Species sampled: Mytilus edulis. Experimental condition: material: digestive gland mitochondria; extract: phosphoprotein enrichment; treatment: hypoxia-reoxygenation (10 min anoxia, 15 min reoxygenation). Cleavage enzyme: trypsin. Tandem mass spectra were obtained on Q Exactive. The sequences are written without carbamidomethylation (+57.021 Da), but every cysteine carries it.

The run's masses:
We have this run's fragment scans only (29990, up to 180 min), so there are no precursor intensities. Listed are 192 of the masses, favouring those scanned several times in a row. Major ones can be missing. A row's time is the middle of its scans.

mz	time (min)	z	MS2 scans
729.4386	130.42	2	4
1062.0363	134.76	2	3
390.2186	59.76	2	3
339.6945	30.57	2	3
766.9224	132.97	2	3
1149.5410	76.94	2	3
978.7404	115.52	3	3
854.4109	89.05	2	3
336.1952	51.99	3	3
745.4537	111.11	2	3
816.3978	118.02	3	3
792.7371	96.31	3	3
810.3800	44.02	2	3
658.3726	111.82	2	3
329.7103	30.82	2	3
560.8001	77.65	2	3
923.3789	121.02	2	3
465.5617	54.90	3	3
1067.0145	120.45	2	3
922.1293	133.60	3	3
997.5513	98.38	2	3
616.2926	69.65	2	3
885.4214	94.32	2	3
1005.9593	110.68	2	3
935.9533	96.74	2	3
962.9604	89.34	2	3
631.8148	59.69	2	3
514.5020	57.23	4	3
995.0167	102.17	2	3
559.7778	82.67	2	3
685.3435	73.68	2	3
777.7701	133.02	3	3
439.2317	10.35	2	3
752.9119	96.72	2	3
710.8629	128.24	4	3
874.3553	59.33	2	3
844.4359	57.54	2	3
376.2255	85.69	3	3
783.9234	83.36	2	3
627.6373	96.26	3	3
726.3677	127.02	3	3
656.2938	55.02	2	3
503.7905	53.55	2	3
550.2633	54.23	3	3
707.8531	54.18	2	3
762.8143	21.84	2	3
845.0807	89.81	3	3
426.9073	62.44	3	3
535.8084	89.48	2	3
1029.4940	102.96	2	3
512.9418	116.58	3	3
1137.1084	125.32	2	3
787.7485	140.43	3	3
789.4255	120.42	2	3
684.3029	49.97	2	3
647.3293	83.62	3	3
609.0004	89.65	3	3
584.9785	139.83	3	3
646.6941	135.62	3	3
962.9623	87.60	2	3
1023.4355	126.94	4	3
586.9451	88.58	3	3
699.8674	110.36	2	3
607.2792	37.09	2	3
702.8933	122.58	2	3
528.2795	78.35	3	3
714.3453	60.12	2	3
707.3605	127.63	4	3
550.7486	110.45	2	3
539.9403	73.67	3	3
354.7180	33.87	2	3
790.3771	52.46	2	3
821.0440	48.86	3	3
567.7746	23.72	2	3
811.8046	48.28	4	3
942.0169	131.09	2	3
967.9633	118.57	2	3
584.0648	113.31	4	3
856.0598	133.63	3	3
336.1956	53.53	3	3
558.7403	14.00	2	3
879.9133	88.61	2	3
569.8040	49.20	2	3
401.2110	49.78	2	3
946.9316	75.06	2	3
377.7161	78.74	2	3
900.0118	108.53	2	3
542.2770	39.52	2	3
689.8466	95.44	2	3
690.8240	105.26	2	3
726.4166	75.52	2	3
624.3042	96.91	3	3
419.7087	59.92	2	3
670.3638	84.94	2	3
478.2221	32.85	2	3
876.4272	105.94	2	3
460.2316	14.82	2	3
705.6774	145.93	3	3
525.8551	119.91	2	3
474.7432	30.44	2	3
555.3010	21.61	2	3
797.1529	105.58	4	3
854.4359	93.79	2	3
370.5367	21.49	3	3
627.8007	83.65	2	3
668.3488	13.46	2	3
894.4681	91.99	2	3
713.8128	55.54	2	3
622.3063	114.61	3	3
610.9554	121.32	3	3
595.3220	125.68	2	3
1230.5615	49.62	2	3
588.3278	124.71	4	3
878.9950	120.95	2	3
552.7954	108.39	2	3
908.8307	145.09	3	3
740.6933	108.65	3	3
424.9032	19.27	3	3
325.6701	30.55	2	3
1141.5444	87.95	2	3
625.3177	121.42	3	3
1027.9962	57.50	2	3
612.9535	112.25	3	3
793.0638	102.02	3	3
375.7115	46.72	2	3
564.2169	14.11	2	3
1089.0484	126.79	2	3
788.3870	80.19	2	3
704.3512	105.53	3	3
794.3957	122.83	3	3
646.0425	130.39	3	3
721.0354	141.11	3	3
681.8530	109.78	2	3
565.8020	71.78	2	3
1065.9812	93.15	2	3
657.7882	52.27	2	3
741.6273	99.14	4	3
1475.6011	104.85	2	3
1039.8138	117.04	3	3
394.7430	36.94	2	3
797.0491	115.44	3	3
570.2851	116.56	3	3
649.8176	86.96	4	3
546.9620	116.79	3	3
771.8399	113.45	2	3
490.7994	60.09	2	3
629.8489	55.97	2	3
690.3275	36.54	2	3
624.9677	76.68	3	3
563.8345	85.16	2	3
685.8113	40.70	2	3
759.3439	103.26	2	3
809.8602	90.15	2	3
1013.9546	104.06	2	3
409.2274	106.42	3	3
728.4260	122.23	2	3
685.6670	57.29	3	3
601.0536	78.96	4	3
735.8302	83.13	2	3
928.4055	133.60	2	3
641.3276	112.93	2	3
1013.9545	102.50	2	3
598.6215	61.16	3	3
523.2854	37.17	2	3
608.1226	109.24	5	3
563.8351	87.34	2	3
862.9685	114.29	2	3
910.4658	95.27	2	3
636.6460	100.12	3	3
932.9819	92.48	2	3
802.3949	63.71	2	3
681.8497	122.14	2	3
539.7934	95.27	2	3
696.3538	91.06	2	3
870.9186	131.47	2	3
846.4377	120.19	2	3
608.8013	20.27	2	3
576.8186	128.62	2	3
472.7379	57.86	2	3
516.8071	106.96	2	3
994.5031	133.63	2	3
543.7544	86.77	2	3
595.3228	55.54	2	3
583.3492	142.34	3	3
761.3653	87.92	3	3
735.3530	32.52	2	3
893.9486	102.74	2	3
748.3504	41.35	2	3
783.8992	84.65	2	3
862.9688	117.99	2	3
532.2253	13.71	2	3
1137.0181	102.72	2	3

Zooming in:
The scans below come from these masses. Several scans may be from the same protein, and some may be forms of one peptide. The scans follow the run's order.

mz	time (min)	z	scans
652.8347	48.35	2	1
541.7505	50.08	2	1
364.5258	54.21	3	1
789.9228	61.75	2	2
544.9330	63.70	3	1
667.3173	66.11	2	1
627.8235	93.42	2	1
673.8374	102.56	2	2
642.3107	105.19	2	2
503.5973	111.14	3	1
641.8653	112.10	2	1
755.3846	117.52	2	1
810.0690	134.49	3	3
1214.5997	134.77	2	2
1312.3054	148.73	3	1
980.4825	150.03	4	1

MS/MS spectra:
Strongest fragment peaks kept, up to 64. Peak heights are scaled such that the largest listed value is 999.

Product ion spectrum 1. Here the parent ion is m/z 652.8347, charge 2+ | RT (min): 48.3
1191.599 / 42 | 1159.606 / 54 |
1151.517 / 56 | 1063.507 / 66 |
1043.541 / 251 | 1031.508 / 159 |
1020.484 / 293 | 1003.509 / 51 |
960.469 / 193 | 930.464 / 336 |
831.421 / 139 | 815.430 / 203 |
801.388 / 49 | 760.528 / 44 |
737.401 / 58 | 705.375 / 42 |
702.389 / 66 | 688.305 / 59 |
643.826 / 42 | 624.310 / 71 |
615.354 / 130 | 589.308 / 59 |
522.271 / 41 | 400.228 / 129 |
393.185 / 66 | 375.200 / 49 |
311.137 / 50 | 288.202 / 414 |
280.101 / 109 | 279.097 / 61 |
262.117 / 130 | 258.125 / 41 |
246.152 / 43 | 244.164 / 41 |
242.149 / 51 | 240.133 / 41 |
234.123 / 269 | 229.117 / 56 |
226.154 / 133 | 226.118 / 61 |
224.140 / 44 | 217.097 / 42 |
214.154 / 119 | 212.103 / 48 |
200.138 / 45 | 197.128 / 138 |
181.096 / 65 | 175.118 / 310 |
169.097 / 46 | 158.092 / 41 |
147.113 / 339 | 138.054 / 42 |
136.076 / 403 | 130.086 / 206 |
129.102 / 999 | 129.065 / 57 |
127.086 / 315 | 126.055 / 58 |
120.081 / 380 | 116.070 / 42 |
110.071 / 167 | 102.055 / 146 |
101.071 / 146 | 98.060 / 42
Ranked matches: {"NFLDAESKPQR": 0.99}
Protein: TBCEL (MEDL_50308, A0A8S3U6T4)
Marked peaks: 101.071 Imm-Q, 102.055 Imm-E, 120.081 Imm-F, 158.092 y1-NH3, 175.118 y1, 234.123 a2, 262.117 b2, 375.200 b3, 400.228 y3, 522.271 y9²⁺, 615.354 y5, 643.826 prec-H2O²⁺, 815.430 y7, 930.464 y8, 1043.541 y9

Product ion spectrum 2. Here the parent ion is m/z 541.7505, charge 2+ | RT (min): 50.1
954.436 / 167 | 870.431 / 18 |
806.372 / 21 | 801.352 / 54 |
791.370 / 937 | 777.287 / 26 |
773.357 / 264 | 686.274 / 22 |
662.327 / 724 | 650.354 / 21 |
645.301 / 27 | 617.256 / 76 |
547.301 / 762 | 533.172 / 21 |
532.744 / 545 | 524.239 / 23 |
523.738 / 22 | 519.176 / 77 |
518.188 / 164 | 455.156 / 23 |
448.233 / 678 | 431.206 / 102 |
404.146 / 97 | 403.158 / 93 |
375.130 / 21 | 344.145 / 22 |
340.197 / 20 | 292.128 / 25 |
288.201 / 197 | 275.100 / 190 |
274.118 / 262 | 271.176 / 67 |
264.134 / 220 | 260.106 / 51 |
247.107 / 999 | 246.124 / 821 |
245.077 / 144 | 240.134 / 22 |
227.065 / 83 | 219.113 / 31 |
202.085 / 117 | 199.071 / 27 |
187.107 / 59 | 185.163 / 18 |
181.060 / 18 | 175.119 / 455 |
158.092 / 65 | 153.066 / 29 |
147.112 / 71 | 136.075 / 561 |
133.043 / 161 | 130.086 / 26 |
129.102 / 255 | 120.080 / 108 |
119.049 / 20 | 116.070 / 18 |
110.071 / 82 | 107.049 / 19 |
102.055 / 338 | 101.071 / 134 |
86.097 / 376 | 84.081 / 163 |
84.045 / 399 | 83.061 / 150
Ranked matches: {"QYEDVCIR": 0.99}
Protein: RETREG1-3/ARL6IP-like N-terminal reticulon-homology domain-containing protein (MEDL_58224, A0A8S3UU31)
Marked peaks: 84.045 Imm-E-H2O, 86.097 Imm-L/I, 101.071 a1, 102.055 Imm-E, 133.043 Imm-C(cam), 136.075 Imm-Y, 158.092 y1-NH3, 175.119 y1, 227.065 ED-H2O internal, 245.077 ED internal, 260.106 VC internal, 264.134 a2, 271.176 y2-NH3, 274.118 b2-H2O, 275.100 b2-NH3, 288.201 y2, 292.128 b2, 344.145 EDV internal, 375.130 DVC internal, 403.158 b3-H2O, 404.146 b3-NH3, 431.206 y3-NH3, 448.233 y3, 518.188 b4-H2O, 519.176 b4-NH3, 532.744 prec-H2O²⁺, 547.301 y4, 617.256 b5-H2O, 645.301 y5-NH3, 662.327 y5, 773.357 y6-H2O, 777.287 b6-H2O, 791.370 y6, 954.436 y7

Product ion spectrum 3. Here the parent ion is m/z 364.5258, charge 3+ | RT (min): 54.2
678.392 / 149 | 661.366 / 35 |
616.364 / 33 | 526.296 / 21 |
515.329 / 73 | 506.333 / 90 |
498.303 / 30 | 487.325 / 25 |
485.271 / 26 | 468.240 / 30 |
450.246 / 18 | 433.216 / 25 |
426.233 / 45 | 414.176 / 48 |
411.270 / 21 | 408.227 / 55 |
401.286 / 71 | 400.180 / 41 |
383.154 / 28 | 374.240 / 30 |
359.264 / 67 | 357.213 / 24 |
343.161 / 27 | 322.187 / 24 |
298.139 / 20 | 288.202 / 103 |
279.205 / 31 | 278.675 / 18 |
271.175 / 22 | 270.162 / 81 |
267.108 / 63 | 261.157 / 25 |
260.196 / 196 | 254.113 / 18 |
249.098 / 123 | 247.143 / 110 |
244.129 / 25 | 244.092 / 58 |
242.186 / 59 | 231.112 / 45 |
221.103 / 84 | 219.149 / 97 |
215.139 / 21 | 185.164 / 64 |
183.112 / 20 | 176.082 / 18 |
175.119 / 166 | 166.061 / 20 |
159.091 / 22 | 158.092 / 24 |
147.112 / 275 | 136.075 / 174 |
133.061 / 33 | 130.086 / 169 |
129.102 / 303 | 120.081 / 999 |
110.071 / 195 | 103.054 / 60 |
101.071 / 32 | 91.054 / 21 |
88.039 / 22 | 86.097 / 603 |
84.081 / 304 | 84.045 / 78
Ranked matches: {"FEHYNLIR": 0.99}
Protein: Large ribosomal subunit protein uL16m (MEDL_21705, A0A8S3RL38)
Marked peaks: 84.045 Imm-E-H2O, 86.097 Imm-L/I, 110.071 Imm-H, 120.081 Imm-F, 136.075 Imm-Y, 158.092 y1-NH3, 175.119 y1, 249.098 EH-H2O internal, 267.108 EH internal, 271.175 y2-NH3, 288.202 y2, 401.286 y3, 408.227 y6²⁺, 414.176 b3, 498.303 y4-NH3, 515.329 y4, 661.366 y5-NH3, 678.392 y5

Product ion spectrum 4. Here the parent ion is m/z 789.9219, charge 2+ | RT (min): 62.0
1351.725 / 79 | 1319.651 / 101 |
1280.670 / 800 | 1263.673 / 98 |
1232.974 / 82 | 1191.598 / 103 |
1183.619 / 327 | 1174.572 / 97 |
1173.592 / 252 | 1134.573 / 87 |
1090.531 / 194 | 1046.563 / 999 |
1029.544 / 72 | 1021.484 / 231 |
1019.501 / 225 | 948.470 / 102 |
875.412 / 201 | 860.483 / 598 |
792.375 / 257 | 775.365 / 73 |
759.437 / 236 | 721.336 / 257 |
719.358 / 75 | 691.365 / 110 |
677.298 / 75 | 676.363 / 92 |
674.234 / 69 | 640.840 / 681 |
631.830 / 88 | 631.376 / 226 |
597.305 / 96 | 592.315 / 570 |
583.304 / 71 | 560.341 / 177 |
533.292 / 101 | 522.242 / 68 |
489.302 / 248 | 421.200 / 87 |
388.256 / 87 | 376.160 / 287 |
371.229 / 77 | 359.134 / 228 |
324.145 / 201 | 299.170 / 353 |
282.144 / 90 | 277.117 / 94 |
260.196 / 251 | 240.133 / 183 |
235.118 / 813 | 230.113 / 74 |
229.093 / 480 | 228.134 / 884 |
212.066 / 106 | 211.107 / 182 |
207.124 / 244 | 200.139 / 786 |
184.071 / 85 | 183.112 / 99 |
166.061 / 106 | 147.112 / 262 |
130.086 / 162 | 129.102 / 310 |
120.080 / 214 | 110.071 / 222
Ranked matches: {"NLAPHWTQAATQLK": 0.99}
Protein: protein disulfide-isomerase (MEDL_3783, A0A8S3PWP0)
Marked peaks: 110.071 Imm-H, 129.102 y1-H2O, 130.086 y1-NH3, 147.112 y1, 200.139 a2, 207.124 PH-CO internal, 211.107 b2-NH3, 228.134 b2, 230.113 TQ internal, 235.118 PH internal, 260.196 y2, 282.144 b3-NH3, 299.170 b3, 324.145 HW internal, 371.229 y3-NH3, 388.256 y3, 421.200 PHW internal, 489.302 y4, 522.242 PHWT internal, 560.341 y5, 583.304 y10-H2O²⁺, 592.315 y10²⁺, 631.376 y6, 631.830 y11-H2O²⁺, 640.840 y11²⁺, 676.363 y12²⁺, 691.365 a6, 719.358 b6, 721.336 PHWTQA internal, 759.437 y7, 860.483 y8, 948.470 b8, 1019.501 b9, 1029.544 y9-NH3, 1046.563 y9, 1090.531 b10, 1173.592 b11-H2O, 1174.572 b11-NH3, 1183.619 y10, 1191.598 b11, 1280.670 y11, 1319.651 b12, 1351.725 y12

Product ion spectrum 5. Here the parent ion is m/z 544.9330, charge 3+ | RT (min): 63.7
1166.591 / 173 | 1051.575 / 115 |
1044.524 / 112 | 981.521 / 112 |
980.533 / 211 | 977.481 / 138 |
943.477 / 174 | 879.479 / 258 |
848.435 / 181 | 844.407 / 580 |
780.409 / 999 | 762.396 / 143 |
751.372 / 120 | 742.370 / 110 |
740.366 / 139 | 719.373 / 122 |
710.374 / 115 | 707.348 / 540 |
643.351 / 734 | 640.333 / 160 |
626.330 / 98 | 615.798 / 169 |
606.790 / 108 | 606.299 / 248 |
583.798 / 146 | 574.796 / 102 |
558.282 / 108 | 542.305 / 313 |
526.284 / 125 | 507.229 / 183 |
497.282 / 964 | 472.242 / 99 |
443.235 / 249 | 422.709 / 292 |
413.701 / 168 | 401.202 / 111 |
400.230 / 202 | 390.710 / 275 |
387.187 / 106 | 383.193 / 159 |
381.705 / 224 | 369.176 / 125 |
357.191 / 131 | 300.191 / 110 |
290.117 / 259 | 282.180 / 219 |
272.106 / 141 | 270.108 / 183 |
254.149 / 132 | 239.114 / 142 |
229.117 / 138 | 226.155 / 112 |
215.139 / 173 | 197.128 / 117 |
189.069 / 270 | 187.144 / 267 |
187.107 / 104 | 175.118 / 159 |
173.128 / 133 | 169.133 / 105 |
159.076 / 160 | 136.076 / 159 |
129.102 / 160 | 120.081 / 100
Ranked matches: {"MGTLDATVHTVM(ox)ANR": 0.99}
Protein: protein disulfide-isomerase (MEDL_3783, A0A8S3PWP0)
Marked peaks: 175.118 y1, 189.069 b2, 272.106 b3-H2O, 290.117 b3, 387.187 GTLD internal, 390.710 y7-CH4SO²⁺, 401.202 TLDA internal, 413.701 y7-H2O²⁺, 422.709 y7²⁺, 443.235 y4-CH4SO, 472.242 y8²⁺, 507.229 y4, 526.284 y10-CH4SO²⁺, 542.305 y5-CH4SO, 558.282 y10²⁺, 583.798 y11-CH4SO²⁺, 606.299 y5, 606.790 y11-H2O²⁺, 615.798 y11²⁺, 643.351 y6-CH4SO, 707.348 y6, 719.373 y14-CH4SO²⁺, 742.370 y14-H2O²⁺, 751.372 y14²⁺, 780.409 y7-CH4SO, 844.407 y7, 879.479 y8-CH4SO, 943.477 y8, 1044.524 y9, 1166.591 y11-CH4SO
Probable co-eluting peptide: VSLVYGQM(ox)NEPPGAR, charge 3, m/z 545.27; its peaks: 187.107 b2, 300.191 b3, 400.230 y4, 497.282 y5, 740.366 y7

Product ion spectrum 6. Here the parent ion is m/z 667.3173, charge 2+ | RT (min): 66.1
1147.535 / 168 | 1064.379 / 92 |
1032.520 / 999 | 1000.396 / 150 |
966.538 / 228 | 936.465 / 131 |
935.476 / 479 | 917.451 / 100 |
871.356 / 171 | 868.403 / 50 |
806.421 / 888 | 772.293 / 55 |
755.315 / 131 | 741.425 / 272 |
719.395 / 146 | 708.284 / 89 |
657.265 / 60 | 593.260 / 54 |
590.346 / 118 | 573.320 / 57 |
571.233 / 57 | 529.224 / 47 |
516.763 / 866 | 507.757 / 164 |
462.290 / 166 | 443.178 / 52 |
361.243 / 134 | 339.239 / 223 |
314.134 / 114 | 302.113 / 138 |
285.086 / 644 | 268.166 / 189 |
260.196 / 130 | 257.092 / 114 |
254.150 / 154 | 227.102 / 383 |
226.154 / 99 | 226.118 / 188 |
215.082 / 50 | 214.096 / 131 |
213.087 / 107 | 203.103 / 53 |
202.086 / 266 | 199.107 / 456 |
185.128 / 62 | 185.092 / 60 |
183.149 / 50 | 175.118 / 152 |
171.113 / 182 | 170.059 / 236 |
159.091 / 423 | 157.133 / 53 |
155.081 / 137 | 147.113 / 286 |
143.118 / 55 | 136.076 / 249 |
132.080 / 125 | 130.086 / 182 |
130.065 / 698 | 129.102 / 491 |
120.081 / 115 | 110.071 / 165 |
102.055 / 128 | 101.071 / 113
Ranked matches: {"WDPESEQTTLK": 0.99}
Protein: ABCC4 (MEDL_50747, A0A8S3TXI7)
Marked peaks: 101.071 Imm-Q, 102.055 Imm-E, 129.102 y1-H2O, 130.086 y1-NH3, 147.113 y1, 159.091 Imm-W, 185.092 DP-CO internal, 199.107 PE-CO internal, 203.103 TT internal, 213.087 DP internal, 227.102 PE internal, 260.196 y2, 302.113 b2, 314.134 PES internal, 361.243 y3, 443.178 PESE internal, 462.290 y4, 507.757 y9-H2O²⁺, 516.763 y9²⁺, 571.233 PESEQ internal, 573.320 y5-NH3, 590.346 y5, 719.395 y6, 806.421 y7, 917.451 y8-H2O, 935.476 y8, 1032.520 y9, 1147.535 y10

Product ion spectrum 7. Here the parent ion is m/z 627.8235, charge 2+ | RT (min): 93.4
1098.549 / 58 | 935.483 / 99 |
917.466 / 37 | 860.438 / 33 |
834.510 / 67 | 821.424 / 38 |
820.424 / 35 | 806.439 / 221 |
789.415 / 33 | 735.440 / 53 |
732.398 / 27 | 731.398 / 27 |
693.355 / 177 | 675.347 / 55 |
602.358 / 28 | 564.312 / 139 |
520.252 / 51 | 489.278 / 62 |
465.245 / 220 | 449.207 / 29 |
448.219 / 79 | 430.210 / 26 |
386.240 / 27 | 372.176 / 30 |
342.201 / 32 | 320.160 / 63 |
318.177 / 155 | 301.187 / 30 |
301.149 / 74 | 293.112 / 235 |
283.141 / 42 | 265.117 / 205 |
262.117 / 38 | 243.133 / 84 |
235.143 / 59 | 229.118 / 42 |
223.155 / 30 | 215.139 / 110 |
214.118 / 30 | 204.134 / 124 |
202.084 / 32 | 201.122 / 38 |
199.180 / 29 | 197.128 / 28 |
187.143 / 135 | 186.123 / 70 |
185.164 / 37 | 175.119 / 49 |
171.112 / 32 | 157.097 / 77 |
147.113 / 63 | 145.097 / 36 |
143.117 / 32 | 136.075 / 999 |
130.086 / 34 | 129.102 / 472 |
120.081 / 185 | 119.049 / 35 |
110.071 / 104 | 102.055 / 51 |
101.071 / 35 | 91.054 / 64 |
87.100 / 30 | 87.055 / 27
Ranked matches: {"GVYELEVFNGK": 0.99}
Protein: NIPSNAP domain-containing protein (MEDL_61900, A0A8S3UX47)
Marked peaks: 87.055 Imm-N, 102.055 Imm-E, 120.081 Imm-F, 129.102 a2, 130.086 y1-NH3, 136.075 Imm-Y, 147.113 y1, 157.097 b2, 186.123 y2-H2O, 201.122 EV-CO internal, 204.134 y2, 215.139 EL-CO internal, 229.118 EV internal, 243.133 EL internal, 262.117 FN internal, 265.117 YE-CO internal, 293.112 YE internal, 301.149 y3-NH3, 318.177 y3, 320.160 b3, 342.201 LEV internal, 372.176 ELE internal, 448.219 y4-NH3, 449.207 b4, 465.245 y4, 564.312 y5, 675.347 y6-H2O, 693.355 y6, 789.415 y7-NH3, 806.439 y7, 917.466 y8-H2O, 935.483 y8, 1098.549 y9

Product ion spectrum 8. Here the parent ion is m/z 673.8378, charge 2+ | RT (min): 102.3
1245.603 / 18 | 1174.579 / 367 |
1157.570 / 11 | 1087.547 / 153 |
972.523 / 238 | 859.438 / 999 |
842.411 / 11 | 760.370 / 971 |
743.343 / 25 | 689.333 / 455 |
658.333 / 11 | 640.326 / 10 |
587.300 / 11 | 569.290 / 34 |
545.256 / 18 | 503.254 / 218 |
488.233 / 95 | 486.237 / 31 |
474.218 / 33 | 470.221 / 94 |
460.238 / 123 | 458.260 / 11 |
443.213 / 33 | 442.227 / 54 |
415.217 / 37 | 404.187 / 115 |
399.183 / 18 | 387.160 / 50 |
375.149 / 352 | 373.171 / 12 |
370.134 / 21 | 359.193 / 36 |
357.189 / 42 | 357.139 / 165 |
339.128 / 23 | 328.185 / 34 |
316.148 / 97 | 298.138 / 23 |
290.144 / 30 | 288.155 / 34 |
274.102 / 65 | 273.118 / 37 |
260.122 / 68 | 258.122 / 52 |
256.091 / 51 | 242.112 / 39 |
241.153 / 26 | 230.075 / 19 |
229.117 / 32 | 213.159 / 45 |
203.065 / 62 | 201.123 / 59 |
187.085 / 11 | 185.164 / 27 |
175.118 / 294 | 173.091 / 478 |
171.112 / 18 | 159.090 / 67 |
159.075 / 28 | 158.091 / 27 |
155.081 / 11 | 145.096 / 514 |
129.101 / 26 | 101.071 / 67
Ranked matches: {"TASDIVAWVNDR": 0.99}
Protein: protein disulfide-isomerase (MEDL_3783, A0A8S3PWP0)
Marked peaks: 145.096 a2, 155.081 b2-H2O, 158.091 y1-NH3, 159.075 AS internal, 159.090 Imm-W, 171.112 VA internal, 173.091 b2, 175.118 y1, 185.164 IV-CO internal, 201.123 DI-CO internal, 203.065 SD internal, 213.159 IV internal, 229.117 DI internal, 230.075 ND internal, 242.112 b3-H2O, 256.091 ASD-H2O internal, 258.122 AW internal, 260.122 b3, 273.118 y2-NH3, 274.102 ASD internal, 290.144 y2, 298.138 SDI-H2O internal, 316.148 SDI internal, 328.185 DIV internal, 357.139 b4-H2O, 357.189 VAW internal, 375.149 b4, 387.160 y3-NH3, 404.187 y3, 415.217 SDIV internal, 460.238 a5, 470.221 b5-H2O, 488.233 b5, 503.254 y4, 569.290 b6-H2O, 587.300 b6, 640.326 b7-H2O, 658.333 b7, 689.333 y5, 743.343 y6-NH3, 760.370 y6, 842.411 y7-NH3, 859.438 y7, 972.523 y8, 1087.547 y9, 1174.579 y10

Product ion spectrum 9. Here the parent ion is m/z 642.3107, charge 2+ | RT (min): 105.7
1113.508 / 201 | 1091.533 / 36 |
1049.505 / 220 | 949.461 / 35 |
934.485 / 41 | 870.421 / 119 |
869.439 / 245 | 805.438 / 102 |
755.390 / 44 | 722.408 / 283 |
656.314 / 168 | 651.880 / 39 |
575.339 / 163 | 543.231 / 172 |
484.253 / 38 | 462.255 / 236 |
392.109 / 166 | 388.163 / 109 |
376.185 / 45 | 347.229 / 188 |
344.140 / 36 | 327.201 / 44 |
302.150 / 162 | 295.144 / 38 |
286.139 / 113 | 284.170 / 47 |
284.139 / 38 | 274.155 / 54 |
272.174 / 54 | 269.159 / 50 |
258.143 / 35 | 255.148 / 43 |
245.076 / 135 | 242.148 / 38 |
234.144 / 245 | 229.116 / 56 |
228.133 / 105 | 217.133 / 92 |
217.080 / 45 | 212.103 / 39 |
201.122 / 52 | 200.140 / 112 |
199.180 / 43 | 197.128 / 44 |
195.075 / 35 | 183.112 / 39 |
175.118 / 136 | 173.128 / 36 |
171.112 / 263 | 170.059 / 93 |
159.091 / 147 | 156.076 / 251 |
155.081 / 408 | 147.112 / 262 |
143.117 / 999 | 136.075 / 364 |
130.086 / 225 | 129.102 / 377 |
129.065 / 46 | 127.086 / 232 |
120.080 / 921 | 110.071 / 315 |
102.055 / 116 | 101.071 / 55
Ranked matches: none found

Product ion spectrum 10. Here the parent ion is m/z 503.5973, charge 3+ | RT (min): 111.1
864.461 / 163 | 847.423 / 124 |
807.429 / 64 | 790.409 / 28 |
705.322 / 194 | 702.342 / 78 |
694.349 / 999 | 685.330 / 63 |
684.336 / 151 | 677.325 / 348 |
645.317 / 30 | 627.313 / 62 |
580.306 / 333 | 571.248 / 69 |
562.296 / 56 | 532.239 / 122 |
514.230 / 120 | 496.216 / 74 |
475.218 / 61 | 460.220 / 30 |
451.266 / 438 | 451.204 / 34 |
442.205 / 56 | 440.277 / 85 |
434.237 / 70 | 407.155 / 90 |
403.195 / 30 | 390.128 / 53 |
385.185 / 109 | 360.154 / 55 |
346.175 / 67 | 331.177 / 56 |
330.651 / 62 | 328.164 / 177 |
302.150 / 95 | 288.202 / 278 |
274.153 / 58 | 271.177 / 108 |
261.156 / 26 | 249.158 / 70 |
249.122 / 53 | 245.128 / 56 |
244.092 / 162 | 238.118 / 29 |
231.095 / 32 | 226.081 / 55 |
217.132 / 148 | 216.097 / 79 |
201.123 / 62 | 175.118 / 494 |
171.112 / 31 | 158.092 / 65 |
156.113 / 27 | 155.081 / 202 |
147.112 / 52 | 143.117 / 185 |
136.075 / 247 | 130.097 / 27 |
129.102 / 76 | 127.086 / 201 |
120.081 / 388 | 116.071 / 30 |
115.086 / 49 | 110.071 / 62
Ranked matches: {"GPFTEIGINEYLR": 0.99}
Protein: protein disulfide-isomerase (MEDL_3783, A0A8S3PWP0)
Marked peaks: 120.081 Imm-F, 127.086 a2, 136.075 Imm-Y, 143.117 IG-CO internal, 155.081 b2, 158.092 y1-NH3, 171.112 IG internal, 175.118 y1, 216.097 NE-CO internal, 217.132 PF-CO internal, 226.081 NE-H2O internal, 231.095 TE internal, 244.092 NE internal, 245.128 PF internal, 249.122 FT internal, 271.177 y2-NH3, 274.153 a3, 288.202 y2, 302.150 b3, 328.164 PFT-H2O internal, 346.175 PFT internal, 385.185 b4-H2O, 403.195 b4, 407.155 NEY internal, 434.237 y3-NH3, 451.266 y3, 475.218 PFTE internal, 514.230 b5-H2O, 532.239 b5, 562.296 y4-H2O, 580.306 y4, 627.313 b6-H2O, 645.317 b6, 677.325 y5-NH3, 684.336 b7-H2O, 694.349 y5, 702.342 b7, 790.409 y6-NH3, 807.429 y6, 847.423 y7-NH3, 864.461 y7

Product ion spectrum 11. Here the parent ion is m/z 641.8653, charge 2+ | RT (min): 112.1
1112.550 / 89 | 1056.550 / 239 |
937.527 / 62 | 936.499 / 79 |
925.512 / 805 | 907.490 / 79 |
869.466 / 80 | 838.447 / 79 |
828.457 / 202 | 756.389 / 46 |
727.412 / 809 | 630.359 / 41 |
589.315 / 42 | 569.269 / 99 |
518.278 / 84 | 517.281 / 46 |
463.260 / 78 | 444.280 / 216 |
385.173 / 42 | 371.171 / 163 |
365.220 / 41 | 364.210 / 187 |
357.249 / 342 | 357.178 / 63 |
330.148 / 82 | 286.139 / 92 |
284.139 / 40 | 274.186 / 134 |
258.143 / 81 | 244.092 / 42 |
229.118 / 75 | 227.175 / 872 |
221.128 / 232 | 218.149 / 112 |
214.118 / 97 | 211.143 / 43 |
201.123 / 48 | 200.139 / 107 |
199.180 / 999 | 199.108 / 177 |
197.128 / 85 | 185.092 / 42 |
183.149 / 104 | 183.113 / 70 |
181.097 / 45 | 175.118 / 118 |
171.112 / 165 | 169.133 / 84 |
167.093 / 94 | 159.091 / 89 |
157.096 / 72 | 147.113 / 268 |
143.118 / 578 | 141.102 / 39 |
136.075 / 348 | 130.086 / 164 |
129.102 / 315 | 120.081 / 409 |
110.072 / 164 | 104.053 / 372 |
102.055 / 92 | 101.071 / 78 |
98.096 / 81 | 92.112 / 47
Ranked matches: {"LLMPTPWSPLK": 0.99}
Protein: NIPSNAP domain-containing protein (MEDL_61900, A0A8S3UX47)
Marked peaks: 104.053 Imm-M, 129.102 y1-H2O, 130.086 y1-NH3, 147.113 y1, 157.096 SP-CO internal, 159.091 Imm-W, 171.112 PT-CO internal, 181.097 PT-H2O internal, 183.149 PL-CO internal, 185.092 SP internal, 199.108 PT internal, 199.180 a2, 211.143 PL internal, 227.175 b2, 284.139 PW internal, 330.148 MPT internal, 357.249 y3, 364.210 y6²⁺, 371.171 PWS internal, 444.280 y4, 463.260 y8²⁺, 569.269 PTPWS internal, 630.359 y5, 727.412 y6, 828.457 y7, 925.512 y8, 1056.550 y9

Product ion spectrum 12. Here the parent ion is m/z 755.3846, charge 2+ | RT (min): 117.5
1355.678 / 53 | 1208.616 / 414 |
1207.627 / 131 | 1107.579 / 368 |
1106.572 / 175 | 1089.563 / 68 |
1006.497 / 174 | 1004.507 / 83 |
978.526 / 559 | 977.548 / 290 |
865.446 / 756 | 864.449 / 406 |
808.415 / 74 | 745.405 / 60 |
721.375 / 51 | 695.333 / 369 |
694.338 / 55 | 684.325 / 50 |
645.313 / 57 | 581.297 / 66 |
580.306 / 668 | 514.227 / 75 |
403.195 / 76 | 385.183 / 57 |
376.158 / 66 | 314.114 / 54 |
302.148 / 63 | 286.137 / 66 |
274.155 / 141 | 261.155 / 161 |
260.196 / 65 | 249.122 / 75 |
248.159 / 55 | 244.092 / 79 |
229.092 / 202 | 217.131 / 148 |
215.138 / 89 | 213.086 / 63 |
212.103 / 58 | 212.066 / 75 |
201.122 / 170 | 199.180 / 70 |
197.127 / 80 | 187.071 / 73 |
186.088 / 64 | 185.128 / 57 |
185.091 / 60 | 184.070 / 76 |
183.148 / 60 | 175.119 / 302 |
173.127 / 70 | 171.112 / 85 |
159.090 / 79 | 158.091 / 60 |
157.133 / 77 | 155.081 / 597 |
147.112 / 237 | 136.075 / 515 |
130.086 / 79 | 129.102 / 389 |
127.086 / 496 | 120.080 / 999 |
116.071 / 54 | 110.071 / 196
Against scan 10, the neutral mass is about 0.98 Da heavier. The peaks in common include scan 10's b2, b3, b4, b6, y1 and y4. Shifted by that mass: scan 10's y5 to 695.333, y6 to 808.415, y7 to 865.446.
Ranked matches: {"GPFTEIGIN(deam)EYLR": 0.98}
Protein: protein disulfide-isomerase (MEDL_3783, A0A8S3PWP0)
Marked peaks: 120.080 Imm-F, 127.086 a2, 136.075 Imm-Y, 155.081 b2, 158.091 y1-NH3, 171.112 IG internal, 175.119 y1, 249.122 FT internal, 274.155 a3, 286.137 GIN(deam) internal, 302.148 b3, 385.183 b4-H2O, 403.195 b4, 514.227 b5-H2O, 580.306 y4, 645.313 b6, 684.325 b7-H2O, 695.333 y5, 808.415 y6, 865.446 y7, 978.526 y8, 1089.563 y9-H2O, 1107.579 y9, 1208.616 y10, 1355.678 y11

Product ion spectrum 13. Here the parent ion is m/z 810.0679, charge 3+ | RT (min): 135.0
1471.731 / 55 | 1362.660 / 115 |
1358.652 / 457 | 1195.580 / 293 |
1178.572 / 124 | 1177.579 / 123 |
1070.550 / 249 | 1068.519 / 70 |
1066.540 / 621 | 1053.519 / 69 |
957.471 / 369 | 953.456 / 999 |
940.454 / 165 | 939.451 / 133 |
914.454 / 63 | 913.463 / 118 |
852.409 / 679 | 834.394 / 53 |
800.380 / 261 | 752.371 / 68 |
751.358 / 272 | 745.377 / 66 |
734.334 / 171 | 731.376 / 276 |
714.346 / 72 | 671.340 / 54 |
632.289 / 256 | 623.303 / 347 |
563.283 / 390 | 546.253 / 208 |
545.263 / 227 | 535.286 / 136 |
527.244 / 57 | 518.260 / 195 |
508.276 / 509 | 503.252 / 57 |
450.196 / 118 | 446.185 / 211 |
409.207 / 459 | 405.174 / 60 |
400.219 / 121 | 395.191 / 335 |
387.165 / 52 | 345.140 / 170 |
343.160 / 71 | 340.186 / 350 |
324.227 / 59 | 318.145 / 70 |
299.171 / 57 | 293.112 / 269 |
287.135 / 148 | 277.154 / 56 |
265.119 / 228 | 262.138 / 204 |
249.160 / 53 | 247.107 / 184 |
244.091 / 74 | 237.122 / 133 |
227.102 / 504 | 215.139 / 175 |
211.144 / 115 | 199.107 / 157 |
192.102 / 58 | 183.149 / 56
Ranked matches: {"YTANLPAPEIYEITTQDVFDK": 0.99}
Protein: protein disulfide-isomerase (MEDL_3783, A0A8S3PWP0)
Marked peaks: 183.149 LP-CO internal, 199.107 PE-CO internal, 211.144 LP internal, 215.139 IT internal, 227.102 PE internal, 237.122 a2, 244.091 QD internal, 247.107 b2-H2O, 249.160 IY-CO internal, 262.138 y2, 265.119 b2, 277.154 IY internal, 287.135 TAN internal, 293.112 YE internal, 299.171 ANL internal, 318.145 b3-H2O, 340.186 PEI internal, 343.160 QDV internal, 345.140 TQD internal, 395.191 PAPE internal, 400.219 TANL internal, 409.207 y3, 446.185 TTQD internal, 450.196 b4, 503.252 PEIY internal, 508.276 y4, 535.286 a5, 545.263 b5-H2O, 546.253 b5-NH3, 563.283 b5, 623.303 y5, 632.289 PEIYE internal, 671.340 PAPEIY internal, 714.346 b7-NH3, 731.376 b7, 734.334 y6-NH3, 745.377 PEIYEI internal, 751.358 y6, 834.394 y7-H2O, 852.409 y7, 939.451 b9-H2O, 940.454 b9-NH3, 953.456 y8, 957.471 b9, 1053.519 b10-NH3, 1066.540 y9, 1070.550 b10, 1177.579 y10-H2O, 1178.572 y10-NH3, 1195.580 y10, 1358.652 y11, 1362.660 b12, 1471.731 y12

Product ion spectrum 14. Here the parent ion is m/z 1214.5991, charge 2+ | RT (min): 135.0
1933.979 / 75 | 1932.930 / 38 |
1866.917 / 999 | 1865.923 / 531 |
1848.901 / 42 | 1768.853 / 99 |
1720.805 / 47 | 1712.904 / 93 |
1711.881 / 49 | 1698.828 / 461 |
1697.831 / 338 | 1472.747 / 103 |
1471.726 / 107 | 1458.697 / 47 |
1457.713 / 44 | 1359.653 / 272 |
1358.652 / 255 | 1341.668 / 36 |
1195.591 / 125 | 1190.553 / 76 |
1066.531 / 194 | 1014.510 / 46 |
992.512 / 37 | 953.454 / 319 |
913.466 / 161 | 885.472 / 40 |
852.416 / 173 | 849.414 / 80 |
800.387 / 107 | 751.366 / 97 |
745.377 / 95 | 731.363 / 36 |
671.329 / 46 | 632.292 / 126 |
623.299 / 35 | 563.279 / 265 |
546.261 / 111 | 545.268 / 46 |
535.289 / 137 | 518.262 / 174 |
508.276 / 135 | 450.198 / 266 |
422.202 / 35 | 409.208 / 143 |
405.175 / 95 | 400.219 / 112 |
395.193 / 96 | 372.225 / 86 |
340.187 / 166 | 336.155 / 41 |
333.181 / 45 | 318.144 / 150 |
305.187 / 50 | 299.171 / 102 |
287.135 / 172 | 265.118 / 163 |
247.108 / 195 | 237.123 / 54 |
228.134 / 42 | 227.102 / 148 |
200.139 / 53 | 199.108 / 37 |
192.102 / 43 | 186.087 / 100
The same neutral mass as scan 13, at another charge and at about the same time. The peaks in common include that scan's y5, y6, y7, y8, y9, y10, y11 and y12.
Ranked matches: {"YTANLPAPEIYEITTQDVFDK": 0.99}
Protein: protein disulfide-isomerase (MEDL_3783, A0A8S3PWP0)
Marked peaks: 186.087 AN internal, 199.108 PE-CO internal, 200.139 NL-CO internal, 227.102 PE internal, 228.134 NL internal, 237.123 a2, 247.108 b2-H2O, 265.118 b2, 287.135 TAN internal, 299.171 ANL internal, 318.144 b3-H2O, 336.155 b3, 340.187 PEI internal, 395.193 PAPE internal, 400.219 TANL internal, 409.208 y3, 422.202 a4, 450.198 b4, 508.276 y4, 535.289 a5, 545.268 b5-H2O, 546.261 b5-NH3, 563.279 b5, 623.299 y5, 632.292 PEIYE internal, 731.363 b7, 745.377 PEIYEI internal, 751.366 y6, 849.414 y14²⁺, 852.416 y7, 953.454 y8, 1066.531 y9, 1195.591 y10, 1358.652 y11, 1359.653 y11 M+1, 1457.713 b13-H2O, 1458.697 b13-NH3, 1471.726 y12, 1697.831 y14, 1698.828 y14 M+1, 1768.853 y15, 1848.901 y16-NH3, 1865.923 y16, 1866.917 y16 M+1

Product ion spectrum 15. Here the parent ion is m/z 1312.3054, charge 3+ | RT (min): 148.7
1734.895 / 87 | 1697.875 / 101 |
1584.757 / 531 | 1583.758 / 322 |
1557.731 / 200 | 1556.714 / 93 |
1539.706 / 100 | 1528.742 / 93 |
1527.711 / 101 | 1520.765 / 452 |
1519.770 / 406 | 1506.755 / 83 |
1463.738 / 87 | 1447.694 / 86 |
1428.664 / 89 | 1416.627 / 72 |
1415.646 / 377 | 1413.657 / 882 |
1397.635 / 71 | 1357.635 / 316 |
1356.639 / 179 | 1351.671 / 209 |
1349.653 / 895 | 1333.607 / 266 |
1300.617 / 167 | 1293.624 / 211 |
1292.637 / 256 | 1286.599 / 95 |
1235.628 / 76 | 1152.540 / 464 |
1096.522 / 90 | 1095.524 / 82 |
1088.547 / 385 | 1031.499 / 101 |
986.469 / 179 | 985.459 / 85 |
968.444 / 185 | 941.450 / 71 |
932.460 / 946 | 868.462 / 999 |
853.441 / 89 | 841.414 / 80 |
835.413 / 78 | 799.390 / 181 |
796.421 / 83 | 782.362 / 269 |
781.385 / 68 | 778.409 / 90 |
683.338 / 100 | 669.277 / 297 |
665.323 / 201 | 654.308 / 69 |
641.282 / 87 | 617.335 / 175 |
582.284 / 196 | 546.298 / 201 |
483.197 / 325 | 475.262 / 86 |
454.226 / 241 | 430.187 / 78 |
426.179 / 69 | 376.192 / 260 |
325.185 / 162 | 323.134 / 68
Ranked matches: {"QQWGWLWTEAAAQPNLEQTLGIGGFGYPAM(ox)AAVNSR": 0.90}
Protein: protein disulfide-isomerase (MEDL_3783, A0A8S3PWP0)
Marked peaks: 325.185 PNL internal, 376.192 y3, 426.179 b3-NH3, 430.187 WGW internal, 454.226 PNLE internal, 475.262 y4, 483.197 b4-NH3, 546.298 y5, 582.284 PNLEQ internal, 617.335 y6, 669.277 b5-NH3, 683.338 PNLEQT internal, 781.385 b6-H2O, 782.362 b6-NH3, 799.390 b6, 835.413 y8, 868.462 y9-CH4SO, 932.460 y9, 968.444 b7-NH3, 985.459 b7, 1088.547 y11-CH4SO, 1095.524 y10, 1096.522 y10 M+1, 1152.540 y11, 1286.599 b10, 1292.637 y13-CH4SO, 1349.653 y14-CH4SO, 1351.671 y27-H2O²⁺, 1356.639 y13, 1357.635 b11, 1413.657 y14, 1428.664 b12, 1519.770 y16-CH4SO, 1520.765 y16-CH4SO M+1, 1539.706 b13-NH3, 1556.714 b13, 1583.758 y16, 1584.757 y16 M+1

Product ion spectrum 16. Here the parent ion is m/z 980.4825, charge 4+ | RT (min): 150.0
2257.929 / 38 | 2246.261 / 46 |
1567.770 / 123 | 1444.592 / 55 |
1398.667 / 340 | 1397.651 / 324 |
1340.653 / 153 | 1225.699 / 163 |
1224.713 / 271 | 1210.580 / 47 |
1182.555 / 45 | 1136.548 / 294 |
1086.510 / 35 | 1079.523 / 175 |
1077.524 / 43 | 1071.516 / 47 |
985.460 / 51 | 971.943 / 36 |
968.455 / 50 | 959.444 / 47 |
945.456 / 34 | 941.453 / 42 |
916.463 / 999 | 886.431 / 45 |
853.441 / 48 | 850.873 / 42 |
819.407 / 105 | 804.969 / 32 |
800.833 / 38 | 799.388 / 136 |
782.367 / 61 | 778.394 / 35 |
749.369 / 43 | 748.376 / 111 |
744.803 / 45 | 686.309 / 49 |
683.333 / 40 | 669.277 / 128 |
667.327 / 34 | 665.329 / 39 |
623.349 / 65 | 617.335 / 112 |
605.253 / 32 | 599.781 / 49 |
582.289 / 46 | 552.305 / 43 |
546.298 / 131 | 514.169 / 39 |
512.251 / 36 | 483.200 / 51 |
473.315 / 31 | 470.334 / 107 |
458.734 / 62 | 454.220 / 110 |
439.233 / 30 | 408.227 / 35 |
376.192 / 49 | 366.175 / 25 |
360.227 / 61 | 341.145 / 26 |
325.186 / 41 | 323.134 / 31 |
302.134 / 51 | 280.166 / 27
Relative to scan 15, the neutral mass is about 15.99 Da lighter. The peaks in common include scan 15's b6, b7, y3, y5 and y6. Moved by the same mass: scan 15's y8 to 819.407, y9 to 916.463, y10 to 1079.523, y11 to 1136.548, y13 to 1340.653.
Ranked matches: {"QQWGWLWTEAAAQPNLEQTLGIGGFGYPAMAAVNSR": 0.90}
Protein: protein disulfide-isomerase (MEDL_3783, A0A8S3PWP0)
Marked peaks: 302.134 TEA internal, 325.186 PNL internal, 366.175 y7-NH3²⁺, 376.192 y3, 458.734 y9²⁺, 483.200 b4-NH3, 546.298 y5, 582.289 PNLEQ internal, 617.335 y6, 669.277 b5-NH3, 683.333 PNLEQT internal, 686.309 b5, 748.376 y7, 782.367 b6-NH3, 799.388 b6, 819.407 y8, 916.463 y9, 968.455 b7-NH3, 985.460 b7, 1079.523 y10, 1086.510 b8, 1136.548 y11, 1340.653 y13, 1397.651 y14, 1567.770 y16

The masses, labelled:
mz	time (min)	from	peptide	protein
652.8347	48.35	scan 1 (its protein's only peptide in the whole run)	NFLDAESKPQR	TBCEL (A0A8S3U6T4) (rests on one peptide)
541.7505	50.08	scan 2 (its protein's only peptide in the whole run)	QYEDVCIR	RETREG1-3/ARL6IP-like N-terminal reticulon-homology domain-containing protein (A0A8S3UU31) (rests on one peptide)
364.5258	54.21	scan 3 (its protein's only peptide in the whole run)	FEHYNLIR	Large ribosomal subunit protein uL16m (A0A8S3RL38) (rests on one peptide)
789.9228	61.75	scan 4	NLAPHWTQAATQLK	protein disulfide-isomerase (A0A8S3PWP0)
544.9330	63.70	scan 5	MGTLDATVHTVM(ox)ANR	protein disulfide-isomerase (A0A8S3PWP0)
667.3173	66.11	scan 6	WDPESEQTTLK	ABCC4 (A0A8S3TXI7)
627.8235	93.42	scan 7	GVYELEVFNGK	NIPSNAP domain-containing protein (A0A8S3UX47)
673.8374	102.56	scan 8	TASDIVAWVNDR	protein disulfide-isomerase (A0A8S3PWP0)
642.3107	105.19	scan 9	no label	-
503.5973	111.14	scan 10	GPFTEIGINEYLR	protein disulfide-isomerase (A0A8S3PWP0)
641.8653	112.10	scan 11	LLMPTPWSPLK	NIPSNAP domain-containing protein (A0A8S3UX47)
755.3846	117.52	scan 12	GPFTEIGIN(deam)EYLR	protein disulfide-isomerase (A0A8S3PWP0)
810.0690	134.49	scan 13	YTANLPAPEIYEITTQDVFDK	protein disulfide-isomerase (A0A8S3PWP0)
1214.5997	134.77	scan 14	YTANLPAPEIYEITTQDVFDK	protein disulfide-isomerase (A0A8S3PWP0)
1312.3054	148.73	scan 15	QQWGWLWTEAAAQPNLEQTLGIGGFGYPAM(ox)AAVNSR	protein disulfide-isomerase (A0A8S3PWP0)
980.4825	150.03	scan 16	QQWGWLWTEAAAQPNLEQTLGIGGFGYPAMAAVNSR	protein disulfide-isomerase (A0A8S3PWP0)

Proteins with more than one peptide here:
- Scans 4, 5, 8, 10, 12, 13, 14, 15 and 16: 6 peptides of protein disulfide-isomerase (MEDL_3783, A0A8S3PWP0). These scans cover residues 52-65, 70-84, 114-146, 187-222 and 231-243 of its 294 residues.
- Scans 7 and 11: 2 peptides of NIPSNAP domain-containing protein (MEDL_61900, A0A8S3UX47). These scans cover residues 141-151 and 206-216 of its 216 residues.